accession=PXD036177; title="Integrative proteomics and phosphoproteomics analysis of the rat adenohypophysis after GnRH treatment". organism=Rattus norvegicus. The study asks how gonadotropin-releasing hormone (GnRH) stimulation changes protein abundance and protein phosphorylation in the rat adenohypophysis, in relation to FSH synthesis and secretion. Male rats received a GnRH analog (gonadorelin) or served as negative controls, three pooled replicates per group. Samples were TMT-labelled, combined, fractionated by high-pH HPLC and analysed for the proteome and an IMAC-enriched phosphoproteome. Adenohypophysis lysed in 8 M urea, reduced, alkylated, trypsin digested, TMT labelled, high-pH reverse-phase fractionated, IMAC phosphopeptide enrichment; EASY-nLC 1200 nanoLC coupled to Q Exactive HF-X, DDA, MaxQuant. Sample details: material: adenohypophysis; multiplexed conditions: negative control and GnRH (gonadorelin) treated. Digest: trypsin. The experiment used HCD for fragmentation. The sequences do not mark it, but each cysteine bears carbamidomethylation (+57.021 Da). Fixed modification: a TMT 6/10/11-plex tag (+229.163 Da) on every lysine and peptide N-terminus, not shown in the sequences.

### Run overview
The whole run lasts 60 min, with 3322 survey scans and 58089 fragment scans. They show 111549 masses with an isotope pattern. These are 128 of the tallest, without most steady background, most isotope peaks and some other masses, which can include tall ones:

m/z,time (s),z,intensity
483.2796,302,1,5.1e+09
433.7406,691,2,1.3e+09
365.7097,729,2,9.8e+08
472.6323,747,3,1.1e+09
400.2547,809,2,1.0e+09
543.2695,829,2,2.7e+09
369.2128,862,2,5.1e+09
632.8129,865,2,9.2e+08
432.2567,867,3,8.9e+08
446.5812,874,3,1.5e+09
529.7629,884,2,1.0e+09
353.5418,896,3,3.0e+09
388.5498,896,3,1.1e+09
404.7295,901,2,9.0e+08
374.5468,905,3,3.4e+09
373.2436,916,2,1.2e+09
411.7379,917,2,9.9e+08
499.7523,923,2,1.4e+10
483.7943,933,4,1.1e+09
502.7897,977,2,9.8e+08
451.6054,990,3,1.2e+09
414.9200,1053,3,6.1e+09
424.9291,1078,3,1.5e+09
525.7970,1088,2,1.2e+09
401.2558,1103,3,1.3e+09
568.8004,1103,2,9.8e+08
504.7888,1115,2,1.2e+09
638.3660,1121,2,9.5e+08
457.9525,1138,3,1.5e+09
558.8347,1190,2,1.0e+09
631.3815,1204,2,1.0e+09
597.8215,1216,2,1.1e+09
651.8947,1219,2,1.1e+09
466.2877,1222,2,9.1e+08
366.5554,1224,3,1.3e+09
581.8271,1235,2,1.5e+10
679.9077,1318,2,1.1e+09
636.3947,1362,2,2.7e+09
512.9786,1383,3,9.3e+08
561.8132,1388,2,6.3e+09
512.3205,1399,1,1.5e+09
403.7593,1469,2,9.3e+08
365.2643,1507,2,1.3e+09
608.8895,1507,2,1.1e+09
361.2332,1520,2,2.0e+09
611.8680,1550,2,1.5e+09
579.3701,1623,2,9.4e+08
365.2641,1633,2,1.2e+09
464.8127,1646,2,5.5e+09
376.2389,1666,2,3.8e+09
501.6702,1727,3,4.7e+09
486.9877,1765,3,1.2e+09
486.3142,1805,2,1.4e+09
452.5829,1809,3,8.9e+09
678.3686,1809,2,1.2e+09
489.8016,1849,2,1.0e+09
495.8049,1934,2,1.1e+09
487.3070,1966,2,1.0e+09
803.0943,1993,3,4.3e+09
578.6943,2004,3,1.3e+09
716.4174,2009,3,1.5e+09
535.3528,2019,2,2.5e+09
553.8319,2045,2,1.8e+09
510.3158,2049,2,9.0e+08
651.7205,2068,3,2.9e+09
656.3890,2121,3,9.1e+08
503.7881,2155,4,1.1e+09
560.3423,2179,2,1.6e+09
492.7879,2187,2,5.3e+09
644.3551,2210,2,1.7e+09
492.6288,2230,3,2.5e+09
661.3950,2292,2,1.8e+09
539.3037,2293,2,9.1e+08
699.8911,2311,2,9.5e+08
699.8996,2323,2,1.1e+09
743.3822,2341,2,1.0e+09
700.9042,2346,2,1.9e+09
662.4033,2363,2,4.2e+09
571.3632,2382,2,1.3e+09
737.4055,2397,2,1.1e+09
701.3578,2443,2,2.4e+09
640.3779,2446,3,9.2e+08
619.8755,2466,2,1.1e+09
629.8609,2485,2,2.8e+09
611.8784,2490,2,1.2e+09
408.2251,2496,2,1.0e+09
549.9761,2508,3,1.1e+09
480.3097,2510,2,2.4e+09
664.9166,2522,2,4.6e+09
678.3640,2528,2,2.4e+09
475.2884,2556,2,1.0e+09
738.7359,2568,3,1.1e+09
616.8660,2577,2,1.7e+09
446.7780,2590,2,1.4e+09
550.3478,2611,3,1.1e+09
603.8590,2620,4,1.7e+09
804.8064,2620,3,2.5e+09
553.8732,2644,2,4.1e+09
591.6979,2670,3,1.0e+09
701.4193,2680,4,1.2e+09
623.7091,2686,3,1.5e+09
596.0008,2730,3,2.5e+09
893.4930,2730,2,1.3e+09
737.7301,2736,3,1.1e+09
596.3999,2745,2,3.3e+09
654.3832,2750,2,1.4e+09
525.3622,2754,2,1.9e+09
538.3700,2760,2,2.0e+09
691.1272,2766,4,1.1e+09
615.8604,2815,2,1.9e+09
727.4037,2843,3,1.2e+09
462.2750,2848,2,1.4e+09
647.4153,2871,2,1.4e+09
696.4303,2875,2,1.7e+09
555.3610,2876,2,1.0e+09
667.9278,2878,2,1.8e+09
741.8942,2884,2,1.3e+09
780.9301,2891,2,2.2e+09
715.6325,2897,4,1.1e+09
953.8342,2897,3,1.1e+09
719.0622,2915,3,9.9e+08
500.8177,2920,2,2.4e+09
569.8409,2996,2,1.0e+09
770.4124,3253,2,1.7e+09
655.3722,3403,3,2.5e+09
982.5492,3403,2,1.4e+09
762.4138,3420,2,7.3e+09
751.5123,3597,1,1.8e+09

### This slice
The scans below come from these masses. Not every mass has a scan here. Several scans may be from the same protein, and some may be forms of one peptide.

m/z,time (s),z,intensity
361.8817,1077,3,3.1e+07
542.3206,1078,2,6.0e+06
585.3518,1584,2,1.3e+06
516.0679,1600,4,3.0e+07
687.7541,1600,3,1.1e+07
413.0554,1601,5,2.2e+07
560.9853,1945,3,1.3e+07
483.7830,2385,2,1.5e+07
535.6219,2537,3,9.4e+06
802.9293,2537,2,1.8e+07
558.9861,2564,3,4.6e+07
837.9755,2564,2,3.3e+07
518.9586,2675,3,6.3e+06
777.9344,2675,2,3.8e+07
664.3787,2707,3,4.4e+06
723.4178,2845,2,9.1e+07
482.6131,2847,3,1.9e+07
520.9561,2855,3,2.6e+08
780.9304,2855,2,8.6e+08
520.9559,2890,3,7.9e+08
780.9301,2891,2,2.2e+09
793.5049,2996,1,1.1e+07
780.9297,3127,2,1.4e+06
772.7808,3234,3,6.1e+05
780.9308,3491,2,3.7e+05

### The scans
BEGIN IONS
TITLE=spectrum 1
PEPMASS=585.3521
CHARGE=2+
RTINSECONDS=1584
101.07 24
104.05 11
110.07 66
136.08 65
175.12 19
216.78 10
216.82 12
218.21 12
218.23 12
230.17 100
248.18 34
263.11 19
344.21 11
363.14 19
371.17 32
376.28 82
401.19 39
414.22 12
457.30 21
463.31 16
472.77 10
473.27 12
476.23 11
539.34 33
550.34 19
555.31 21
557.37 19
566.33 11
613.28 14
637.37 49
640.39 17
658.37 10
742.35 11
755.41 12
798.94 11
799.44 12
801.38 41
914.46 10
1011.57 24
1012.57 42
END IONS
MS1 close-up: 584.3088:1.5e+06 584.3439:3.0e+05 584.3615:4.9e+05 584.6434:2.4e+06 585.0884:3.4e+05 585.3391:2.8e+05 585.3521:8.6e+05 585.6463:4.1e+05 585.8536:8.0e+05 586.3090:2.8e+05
What it could be: none found

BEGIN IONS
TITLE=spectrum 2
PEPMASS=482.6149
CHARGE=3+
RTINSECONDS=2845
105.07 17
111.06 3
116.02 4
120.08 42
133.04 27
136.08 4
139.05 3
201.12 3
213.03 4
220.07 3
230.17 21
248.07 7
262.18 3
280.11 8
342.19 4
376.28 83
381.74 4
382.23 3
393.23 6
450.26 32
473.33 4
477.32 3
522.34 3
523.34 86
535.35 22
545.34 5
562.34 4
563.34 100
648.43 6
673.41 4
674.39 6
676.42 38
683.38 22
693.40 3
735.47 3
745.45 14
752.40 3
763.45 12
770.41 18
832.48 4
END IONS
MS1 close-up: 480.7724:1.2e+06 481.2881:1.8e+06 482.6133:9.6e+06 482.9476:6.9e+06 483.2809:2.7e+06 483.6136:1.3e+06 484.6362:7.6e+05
What it could be:
#1 YGLLSCFK | near certain, 99%
Source protein: Somatotropin (Gh1, P01244)
Annotation: imm. F (120.08), imm. C(cam) (133.04), imm. Y (136.08), internal LS (201.12), internal SC-CO (220.07), intact tag (230.17), internal SC (248.07), y_2++ (262.18), y_3++ (342.19), y_1+ (376.28), b_1+ (393.23), b_2+ (450.26), y_2+ (523.34), a_3+ (535.35), b_3+ (563.34), a_4+ (648.43), b_4+ (676.42), y_3+ (683.38), b_5-H2O+ (745.45), y_4-H2O+ (752.40), b_5+ (763.45), y_4+ (770.41)

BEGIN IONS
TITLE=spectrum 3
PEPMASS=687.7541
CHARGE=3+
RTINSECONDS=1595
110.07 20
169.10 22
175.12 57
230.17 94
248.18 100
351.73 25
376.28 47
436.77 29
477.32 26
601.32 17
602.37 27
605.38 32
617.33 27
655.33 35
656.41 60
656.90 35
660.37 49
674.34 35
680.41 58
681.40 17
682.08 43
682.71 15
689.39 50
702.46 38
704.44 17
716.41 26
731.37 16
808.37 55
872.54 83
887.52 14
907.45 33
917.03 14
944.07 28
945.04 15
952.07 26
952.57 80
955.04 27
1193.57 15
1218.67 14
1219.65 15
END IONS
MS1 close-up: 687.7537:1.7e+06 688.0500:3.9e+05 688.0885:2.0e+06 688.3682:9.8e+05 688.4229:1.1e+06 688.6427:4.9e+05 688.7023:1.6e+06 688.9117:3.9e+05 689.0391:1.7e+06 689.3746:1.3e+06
What it could be:
#1 KDLHKAETYLR | very likely, 90%
Source protein: Somatotropin (Gh1, P01244)
Annotation: imm. H (110.07), y_1+ (175.12), intact tag (230.17), b_2++ (351.73), y_9++ (680.41), p-NH3+++ (682.08), b_2+ (702.46), b_9++ (887.52), b_10++ (944.07)

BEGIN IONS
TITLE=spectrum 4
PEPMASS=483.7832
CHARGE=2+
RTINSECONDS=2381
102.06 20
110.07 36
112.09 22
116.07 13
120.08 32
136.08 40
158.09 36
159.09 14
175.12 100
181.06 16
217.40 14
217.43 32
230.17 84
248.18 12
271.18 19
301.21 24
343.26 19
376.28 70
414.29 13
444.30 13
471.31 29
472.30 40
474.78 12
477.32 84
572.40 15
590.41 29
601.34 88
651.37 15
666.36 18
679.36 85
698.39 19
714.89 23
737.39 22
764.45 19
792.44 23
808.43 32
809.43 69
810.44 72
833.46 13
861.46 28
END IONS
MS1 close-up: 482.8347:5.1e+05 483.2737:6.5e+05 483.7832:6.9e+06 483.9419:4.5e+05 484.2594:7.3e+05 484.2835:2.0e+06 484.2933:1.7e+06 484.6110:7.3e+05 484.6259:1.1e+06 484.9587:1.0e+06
What it could be: no confident match

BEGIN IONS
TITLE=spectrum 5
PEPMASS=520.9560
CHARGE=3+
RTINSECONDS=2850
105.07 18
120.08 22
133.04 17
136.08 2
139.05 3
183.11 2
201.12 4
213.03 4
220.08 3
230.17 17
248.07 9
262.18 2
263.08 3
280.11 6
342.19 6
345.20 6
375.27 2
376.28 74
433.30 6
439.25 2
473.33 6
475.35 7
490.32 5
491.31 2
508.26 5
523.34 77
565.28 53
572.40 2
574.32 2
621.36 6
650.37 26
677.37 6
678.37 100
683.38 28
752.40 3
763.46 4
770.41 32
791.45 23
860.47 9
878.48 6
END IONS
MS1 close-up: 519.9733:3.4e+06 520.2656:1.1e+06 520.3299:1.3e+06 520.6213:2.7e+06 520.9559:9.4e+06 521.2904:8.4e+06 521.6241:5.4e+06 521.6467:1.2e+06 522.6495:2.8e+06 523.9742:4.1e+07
Against scan 2, this peptide measures about 115.02 Da heavier. The peaks in common include scan 2's y_1+, y_2+, y_2++, y_3+, y_3++ and y_4+. Shifted by that mass: scan 2's b_1+ to 508.26 (b_2+ here), b_2+ to 565.28 (b_3+ here), b_3+ to 678.37 (b_4+ here), b_4+ to 791.45 (b_5+ here), b_5+ to 878.48 (b_6+ here).
What it could be:
#1 N(deam)YGLLSCFK | near certain, 99%
Source protein: Somatotropin (Gh1, P01244)
Annotation: imm. F (120.08), imm. C(cam) (133.04), imm. Y (136.08), internal LS-H2O (183.11), internal LS (201.12), internal SC-CO (220.08), intact tag (230.17), internal SC (248.07), y_2++ (262.18), y_3++ (342.19), b_1+ (345.20), y_1+ (376.28), b_2+ (508.26), y_2+ (523.34), b_3+ (565.28), a_4+ (650.37), b_4+ (678.37), y_3+ (683.38), y_4-H2O+ (752.40), a_5+ (763.46), y_4+ (770.41), b_5+ (791.45), b_6-H2O+ (860.47), b_6+ (878.48)

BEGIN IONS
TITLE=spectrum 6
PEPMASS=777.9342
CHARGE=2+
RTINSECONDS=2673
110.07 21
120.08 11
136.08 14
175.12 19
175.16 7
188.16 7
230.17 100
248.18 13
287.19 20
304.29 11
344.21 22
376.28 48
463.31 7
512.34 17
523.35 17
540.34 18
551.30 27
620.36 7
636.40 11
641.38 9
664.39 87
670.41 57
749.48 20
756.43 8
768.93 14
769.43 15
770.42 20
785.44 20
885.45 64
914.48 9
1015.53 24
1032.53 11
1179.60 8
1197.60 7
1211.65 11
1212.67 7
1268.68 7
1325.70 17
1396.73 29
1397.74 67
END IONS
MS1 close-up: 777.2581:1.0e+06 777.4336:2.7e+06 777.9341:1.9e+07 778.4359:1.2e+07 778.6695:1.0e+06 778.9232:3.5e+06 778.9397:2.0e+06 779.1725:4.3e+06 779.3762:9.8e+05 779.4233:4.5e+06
What it could be:
#1 GGPVTEDFFK | near certain, 99%
Source protein: Conserved oligomeric Golgi complex subunit 6 (Cog6, Q68FP9)
Annotation: imm. F (120.08), intact tag (230.17), b_1+ (287.19), b_2+ (344.21), y_1+ (376.28), a_4+ (512.34), y_2+ (523.35), b_4+ (540.34), b_5+ (641.38), y_3+ (670.41), p-H2O++ (768.93), p-NH3++ (769.43), b_6+ (770.42), y_4+ (785.44), b_7+ (885.45), y_5+ (914.48), y_6+ (1015.53), b_8+ (1032.53), b_9+ (1179.60), y_8+ (1211.65), y_9+ (1268.68)

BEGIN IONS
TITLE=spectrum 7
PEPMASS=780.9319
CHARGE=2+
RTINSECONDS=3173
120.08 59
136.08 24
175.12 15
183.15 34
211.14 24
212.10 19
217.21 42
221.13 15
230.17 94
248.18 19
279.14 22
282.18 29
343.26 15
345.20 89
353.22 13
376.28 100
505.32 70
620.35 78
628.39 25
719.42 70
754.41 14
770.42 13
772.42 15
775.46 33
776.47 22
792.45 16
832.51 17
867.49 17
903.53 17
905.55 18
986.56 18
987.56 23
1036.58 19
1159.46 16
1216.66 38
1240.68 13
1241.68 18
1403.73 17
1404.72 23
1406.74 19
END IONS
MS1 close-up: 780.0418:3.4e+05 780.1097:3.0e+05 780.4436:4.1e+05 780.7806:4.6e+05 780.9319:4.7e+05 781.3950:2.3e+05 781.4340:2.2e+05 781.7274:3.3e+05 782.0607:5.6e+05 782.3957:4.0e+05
What it could be: no peptide assigned

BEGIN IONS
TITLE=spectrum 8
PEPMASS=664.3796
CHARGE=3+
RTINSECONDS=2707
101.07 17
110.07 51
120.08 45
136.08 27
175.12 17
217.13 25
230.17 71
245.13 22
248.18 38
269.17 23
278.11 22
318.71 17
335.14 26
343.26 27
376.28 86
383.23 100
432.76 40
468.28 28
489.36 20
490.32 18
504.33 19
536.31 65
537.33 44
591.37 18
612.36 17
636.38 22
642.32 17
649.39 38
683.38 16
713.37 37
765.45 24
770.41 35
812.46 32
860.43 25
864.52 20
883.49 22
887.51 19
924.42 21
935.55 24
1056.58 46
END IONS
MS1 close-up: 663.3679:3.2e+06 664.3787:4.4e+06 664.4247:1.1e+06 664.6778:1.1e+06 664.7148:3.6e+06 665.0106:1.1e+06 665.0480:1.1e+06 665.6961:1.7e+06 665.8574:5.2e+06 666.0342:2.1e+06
What it could be:
#1 VAHVEVAPFYICK | near certain, 99%
Source protein: Solute carrier family 53 member 1 (Xpr1, A0A8I6GL93)
Annotation: imm. H (110.07), imm. F (120.08), imm. Y (136.08), internal PF-CO (217.13), intact tag (230.17), internal PF (245.13), b_3++ (269.17), b_4++ (318.71), y_1+ (376.28), b_5++ (383.23), b_6++ (432.76), b_7++ (468.28), y_2+ (536.31), b_3+ (537.33), y_3+ (649.39), b_5+ (765.45), y_4+ (812.46), b_6+ (864.52), b_7+ (935.55), y_6+ (1056.58)

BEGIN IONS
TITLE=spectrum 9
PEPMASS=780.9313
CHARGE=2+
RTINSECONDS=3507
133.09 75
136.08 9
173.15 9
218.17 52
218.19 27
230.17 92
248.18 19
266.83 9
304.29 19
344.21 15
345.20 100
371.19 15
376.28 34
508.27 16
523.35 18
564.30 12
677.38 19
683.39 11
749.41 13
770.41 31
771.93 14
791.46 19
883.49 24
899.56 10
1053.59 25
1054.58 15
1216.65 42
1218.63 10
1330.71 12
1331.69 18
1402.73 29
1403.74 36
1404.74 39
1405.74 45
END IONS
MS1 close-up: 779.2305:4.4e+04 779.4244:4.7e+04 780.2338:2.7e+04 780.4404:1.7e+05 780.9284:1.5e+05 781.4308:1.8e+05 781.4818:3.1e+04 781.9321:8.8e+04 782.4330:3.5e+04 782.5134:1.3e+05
Same neutral mass as scan 5, in a different charge state, but 11 min later. Recurring here: scan 5's b_1+, b_2+, b_5+, y_1+, y_2+ and y_4+.
What it could be:
#1 N(deam)YGLLSCFK | likely, 80%
#2 NYGLLSCFK isolated at M+1 | long shot, 5%
Deamidation and a 13C precursor both add about 1 Da.
Source protein: Somatotropin (Gh1, P01244)
Annotation under the best match: imm. Y (136.08), intact tag (230.17), b_1+ (345.20), y_1+ (376.28), b_2+ (508.27), y_2+ (523.35), y_4+ (770.41), p-H2O++ (771.93), b_5+ (791.46), y_5+ (883.49), y_7+ (1053.59), y_8+ (1216.65)

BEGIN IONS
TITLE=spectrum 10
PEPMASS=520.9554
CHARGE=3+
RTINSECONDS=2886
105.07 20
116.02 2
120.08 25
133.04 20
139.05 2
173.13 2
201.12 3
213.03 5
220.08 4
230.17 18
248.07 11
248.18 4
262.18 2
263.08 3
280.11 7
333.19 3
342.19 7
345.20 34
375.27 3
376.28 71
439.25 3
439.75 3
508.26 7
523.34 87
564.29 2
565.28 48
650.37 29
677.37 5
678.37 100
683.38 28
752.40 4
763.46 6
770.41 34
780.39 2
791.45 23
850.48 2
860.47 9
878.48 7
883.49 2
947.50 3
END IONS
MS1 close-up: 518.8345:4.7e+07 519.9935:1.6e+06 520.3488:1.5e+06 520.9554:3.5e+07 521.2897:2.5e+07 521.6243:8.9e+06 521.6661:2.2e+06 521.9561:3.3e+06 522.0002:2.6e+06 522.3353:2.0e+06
Same precursor as scan 5. Shared peaks include scan 5's b_5+, b_6+, y_1+, y_2+, y_2++, y_3+, y_3++ and y_4+.
What it could be:
#1 N(deam)YGLLSCFK | near certain, 99%
Source protein: Somatotropin (Gh1, P01244)
Annotation: imm. F (120.08), imm. C(cam) (133.04), internal LS-CO (173.13), internal LS (201.12), internal SC-CO (220.08), intact tag (230.17), internal SC (248.07), y_2++ (262.18), y_3++ (342.19), b_1+ (345.20), y_1+ (376.28), b_2+ (508.26), y_2+ (523.34), b_3+ (565.28), a_4+ (650.37), b_4+ (678.37), y_3+ (683.38), y_4-H2O+ (752.40), a_5+ (763.46), y_4+ (770.41), b_5+ (791.45), a_6+ (850.48), b_6-H2O+ (860.47), b_6+ (878.48), y_5+ (883.49)

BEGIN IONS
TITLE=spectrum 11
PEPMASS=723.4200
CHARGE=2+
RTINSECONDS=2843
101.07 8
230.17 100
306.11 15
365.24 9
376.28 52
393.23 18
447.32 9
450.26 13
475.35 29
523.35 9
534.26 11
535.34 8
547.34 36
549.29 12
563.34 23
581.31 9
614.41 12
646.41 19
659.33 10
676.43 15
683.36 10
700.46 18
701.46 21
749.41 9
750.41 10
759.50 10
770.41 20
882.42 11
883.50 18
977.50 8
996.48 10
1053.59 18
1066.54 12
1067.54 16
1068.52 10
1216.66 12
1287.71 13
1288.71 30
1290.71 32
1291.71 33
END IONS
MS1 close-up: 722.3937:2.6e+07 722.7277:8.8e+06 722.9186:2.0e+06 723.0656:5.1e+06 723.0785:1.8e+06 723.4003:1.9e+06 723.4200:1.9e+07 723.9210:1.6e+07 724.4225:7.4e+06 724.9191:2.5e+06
Same neutral mass as scan 2, in a different charge state and at about the same time. The peaks in common include scan 2's b_1+, b_2+, b_3+, b_4+, y_1+, y_2+ and y_4+.
What it could be:
#1 YGLLSCFK | near certain, 99%
Source protein: Somatotropin (Gh1, P01244)
Annotation: intact tag (230.17), a_1+ (365.24), y_1+ (376.28), b_1+ (393.23), b_2+ (450.26), y_2+ (523.35), a_3+ (535.34), b_3+ (563.34), b_4+ (676.43), y_4+ (770.41), y_5+ (883.50), y_7+ (1053.59)

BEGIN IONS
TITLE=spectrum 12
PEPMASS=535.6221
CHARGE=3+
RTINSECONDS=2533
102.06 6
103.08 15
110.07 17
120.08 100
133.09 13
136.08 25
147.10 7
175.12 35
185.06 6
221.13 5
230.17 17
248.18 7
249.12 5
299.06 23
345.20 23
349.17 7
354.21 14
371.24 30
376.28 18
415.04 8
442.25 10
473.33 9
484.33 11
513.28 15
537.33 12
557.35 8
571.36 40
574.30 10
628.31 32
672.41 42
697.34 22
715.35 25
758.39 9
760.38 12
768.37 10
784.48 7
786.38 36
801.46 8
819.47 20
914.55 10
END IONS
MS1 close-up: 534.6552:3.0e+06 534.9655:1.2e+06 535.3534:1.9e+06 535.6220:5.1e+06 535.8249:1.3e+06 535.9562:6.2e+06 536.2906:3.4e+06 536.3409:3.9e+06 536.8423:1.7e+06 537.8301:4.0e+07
What it could be:
#1 DPADSAFTSLPVR | near certain, 99%
Source protein: Embigin (Emb, O88775)
Annotation: imm. F (120.08), y_1+ (175.12), internal FT-CO (221.13), intact tag (230.17), internal FT (249.12), b_1+ (345.20), y_3-NH3+ (354.21), y_3+ (371.24), b_2+ (442.25), y_4+ (484.33), b_3+ (513.28), y_5+ (571.36), b_4+ (628.31), y_6+ (672.41), b_5-H2O+ (697.34), b_5+ (715.35), a_6+ (758.39), b_6-H2O+ (768.37), b_6+ (786.38), y_7-H2O+ (801.46), y_7+ (819.47)

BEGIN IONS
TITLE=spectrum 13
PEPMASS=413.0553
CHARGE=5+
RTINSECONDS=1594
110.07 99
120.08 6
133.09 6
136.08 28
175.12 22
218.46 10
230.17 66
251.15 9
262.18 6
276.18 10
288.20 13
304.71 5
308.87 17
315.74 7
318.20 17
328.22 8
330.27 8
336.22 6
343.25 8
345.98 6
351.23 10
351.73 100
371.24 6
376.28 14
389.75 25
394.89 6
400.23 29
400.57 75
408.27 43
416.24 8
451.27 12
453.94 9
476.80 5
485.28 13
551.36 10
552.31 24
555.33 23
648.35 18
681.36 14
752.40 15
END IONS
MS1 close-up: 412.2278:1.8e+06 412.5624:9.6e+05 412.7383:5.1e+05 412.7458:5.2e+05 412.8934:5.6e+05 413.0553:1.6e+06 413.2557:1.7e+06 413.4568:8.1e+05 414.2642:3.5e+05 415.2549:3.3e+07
What it could be:
#1 KDLHKAETYLR | near certain, 99%
Source protein: Somatotropin (Gh1, P01244)
Annotation: imm. H (110.07), imm. Y (136.08), y_1+ (175.12), intact tag (230.17), internal LH (251.15), y_2+ (288.20), b_4+++ (318.20), b_2++ (351.73), b_3++ (408.27), y_8+++ (416.24), y_3+ (451.27), y_9+++ (453.94), y_4+ (552.31), y_7++ (555.33), y_5+ (681.36), y_6+ (752.40)

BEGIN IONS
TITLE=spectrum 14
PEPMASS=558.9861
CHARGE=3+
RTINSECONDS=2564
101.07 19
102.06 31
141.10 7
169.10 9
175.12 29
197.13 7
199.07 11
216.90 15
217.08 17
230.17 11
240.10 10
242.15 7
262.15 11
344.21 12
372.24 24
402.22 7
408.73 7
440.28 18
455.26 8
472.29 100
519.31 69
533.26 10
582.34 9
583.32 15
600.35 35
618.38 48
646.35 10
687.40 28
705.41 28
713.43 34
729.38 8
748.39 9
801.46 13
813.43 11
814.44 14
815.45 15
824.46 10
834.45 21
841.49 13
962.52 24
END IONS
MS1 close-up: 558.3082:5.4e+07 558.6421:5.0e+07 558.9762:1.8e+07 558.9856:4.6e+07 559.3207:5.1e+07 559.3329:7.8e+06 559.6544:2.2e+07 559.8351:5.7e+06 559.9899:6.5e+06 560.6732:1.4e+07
What it could be:
#1 AAFVSEQLQPLSR | near certain, 99%
Source protein: Integrin alpha 3 variant B (Itga3, I4DUB5)
Annotation: imm. Q (101.07), imm. E (102.06), y_1+ (175.12), internal SE-H2O (199.07), internal SE (217.08), intact tag (230.17), internal QL (242.15), y_2+ (262.15), b_2+ (372.24), y_4-NH3+ (455.26), y_4+ (472.29), b_3+ (519.31), y_5-H2O+ (582.34), y_5-NH3+ (583.32), y_5+ (600.35), b_4+ (618.38), b_5-H2O+ (687.40), b_5+ (705.41), y_6+ (713.43), y_7-NH3+ (824.46), b_6+ (834.45), y_7+ (841.49), b_7+ (962.52)

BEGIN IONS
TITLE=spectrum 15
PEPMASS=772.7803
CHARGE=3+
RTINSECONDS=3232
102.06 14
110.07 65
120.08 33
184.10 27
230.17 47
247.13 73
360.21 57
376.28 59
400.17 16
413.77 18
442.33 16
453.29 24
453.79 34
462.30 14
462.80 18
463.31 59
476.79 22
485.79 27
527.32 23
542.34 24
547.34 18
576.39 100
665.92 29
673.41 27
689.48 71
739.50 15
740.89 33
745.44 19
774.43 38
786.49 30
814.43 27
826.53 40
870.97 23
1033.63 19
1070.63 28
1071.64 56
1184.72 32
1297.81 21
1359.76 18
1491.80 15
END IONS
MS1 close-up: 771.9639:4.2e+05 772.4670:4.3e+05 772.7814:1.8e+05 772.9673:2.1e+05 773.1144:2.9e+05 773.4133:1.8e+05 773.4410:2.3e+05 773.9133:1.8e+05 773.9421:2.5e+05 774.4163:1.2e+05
What it could be:
#1 SAATLLTTIEEMHLLSK | near certain, 99%
Source protein: Conserved oligomeric Golgi complex subunit 6 (Cog6, Q68FP9)
Annotation: imm. E (102.06), imm. H (110.07), intact tag (230.17), y_1+ (376.28), y_5++ (413.77), y_2+ (463.31), y_3+ (576.39), b_5+ (673.41), y_4+ (689.48), b_6+ (786.49), b_13++ (814.43), y_5+ (826.53), b_14++ (870.97), b_11+ (1359.76)

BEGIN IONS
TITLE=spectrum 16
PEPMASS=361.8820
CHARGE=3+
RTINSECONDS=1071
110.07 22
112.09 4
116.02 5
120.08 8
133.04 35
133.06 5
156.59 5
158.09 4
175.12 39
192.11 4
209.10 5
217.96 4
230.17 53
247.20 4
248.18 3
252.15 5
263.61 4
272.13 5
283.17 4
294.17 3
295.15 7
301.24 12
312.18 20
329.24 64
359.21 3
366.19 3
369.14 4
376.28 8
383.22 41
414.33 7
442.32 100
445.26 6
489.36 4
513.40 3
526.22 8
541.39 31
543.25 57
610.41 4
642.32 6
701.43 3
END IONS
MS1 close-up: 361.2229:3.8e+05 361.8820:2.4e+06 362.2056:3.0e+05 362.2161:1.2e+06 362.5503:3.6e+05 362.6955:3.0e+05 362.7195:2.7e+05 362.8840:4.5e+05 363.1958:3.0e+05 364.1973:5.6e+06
What it could be:
#1 VLVCAHR | near certain, 99%
Source protein: Integrin alpha 3 variant B (Itga3, I4DUB5)
Annotation: imm. H (110.07), imm. R-NH3 (112.09), imm. C(cam) (133.04), y_2++ (156.59), y_1-NH3+ (158.09), y_1+ (175.12), y_3++ (192.11), internal AH (209.10), intact tag (230.17), y_4-NH3++ (263.61), y_4++ (272.13), y_2-H2O+ (294.17), y_2-NH3+ (295.15), a_1+ (301.24), y_2+ (312.18), b_1+ (329.24), y_3-NH3+ (366.19), internal CAH (369.14), y_3+ (383.22), a_2+ (414.33), b_2+ (442.32), a_3+ (513.40), y_4-NH3+ (526.22), b_3+ (541.39), y_4+ (543.25), y_5+ (642.32), b_4+ (701.43)

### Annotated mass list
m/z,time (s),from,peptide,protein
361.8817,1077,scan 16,VLVCAHR,Itga3
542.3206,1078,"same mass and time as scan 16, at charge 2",VLVCAHR,Itga3
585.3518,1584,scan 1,unknown,-
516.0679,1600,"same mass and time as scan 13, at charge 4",KDLHKAETYLR,Gh1
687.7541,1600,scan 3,KDLHKAETYLR,Gh1
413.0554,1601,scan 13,KDLHKAETYLR,Gh1
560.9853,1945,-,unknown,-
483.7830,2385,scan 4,unknown,-
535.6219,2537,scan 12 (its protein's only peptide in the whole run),DPADSAFTSLPVR,Emb (rests on one peptide)
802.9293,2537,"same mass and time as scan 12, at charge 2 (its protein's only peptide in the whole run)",DPADSAFTSLPVR,Emb (rests on one peptide)
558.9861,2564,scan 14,AAFVSEQLQPLSR,Itga3
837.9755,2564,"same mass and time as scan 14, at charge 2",AAFVSEQLQPLSR,Itga3
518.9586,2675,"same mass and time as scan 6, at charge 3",GGPVTEDFFK,Cog6
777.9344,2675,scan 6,GGPVTEDFFK,Cog6
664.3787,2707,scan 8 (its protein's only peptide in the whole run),VAHVEVAPFYICK,Xpr1 (rests on one peptide)
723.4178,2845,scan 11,YGLLSCFK,Gh1
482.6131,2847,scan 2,YGLLSCFK,Gh1
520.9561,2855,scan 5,N(deam)YGLLSCFK,Gh1
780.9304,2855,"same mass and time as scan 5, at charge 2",N(deam)YGLLSCFK,Gh1
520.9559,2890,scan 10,N(deam)YGLLSCFK,Gh1
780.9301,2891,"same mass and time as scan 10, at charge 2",N(deam)YGLLSCFK,Gh1
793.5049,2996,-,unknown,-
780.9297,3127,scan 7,unknown,-
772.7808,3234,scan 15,SAATLLTTIEEMHLLSK,Cog6
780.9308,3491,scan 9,N(deam)YGLLSCFK (uncertain),Gh1

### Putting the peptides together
- Scans 2, 3, 5, 9, 10, 11 and 13: 3 peptides of Somatotropin (Gh1, P01244). These scans cover residues 183-202 of its 216 residues.
- Scans 6 and 15: 2 peptides of Conserved oligomeric Golgi complex subunit 6 (Cog6, Q68FP9). These scans cover residues 175-184 and 395-411 of its 657 residues.
- Scans 14 and 16: 2 peptides of Integrin alpha 3 variant B (Itga3, I4DUB5). These scans cover residues 137-143 and 629-641 of its 1067 residues.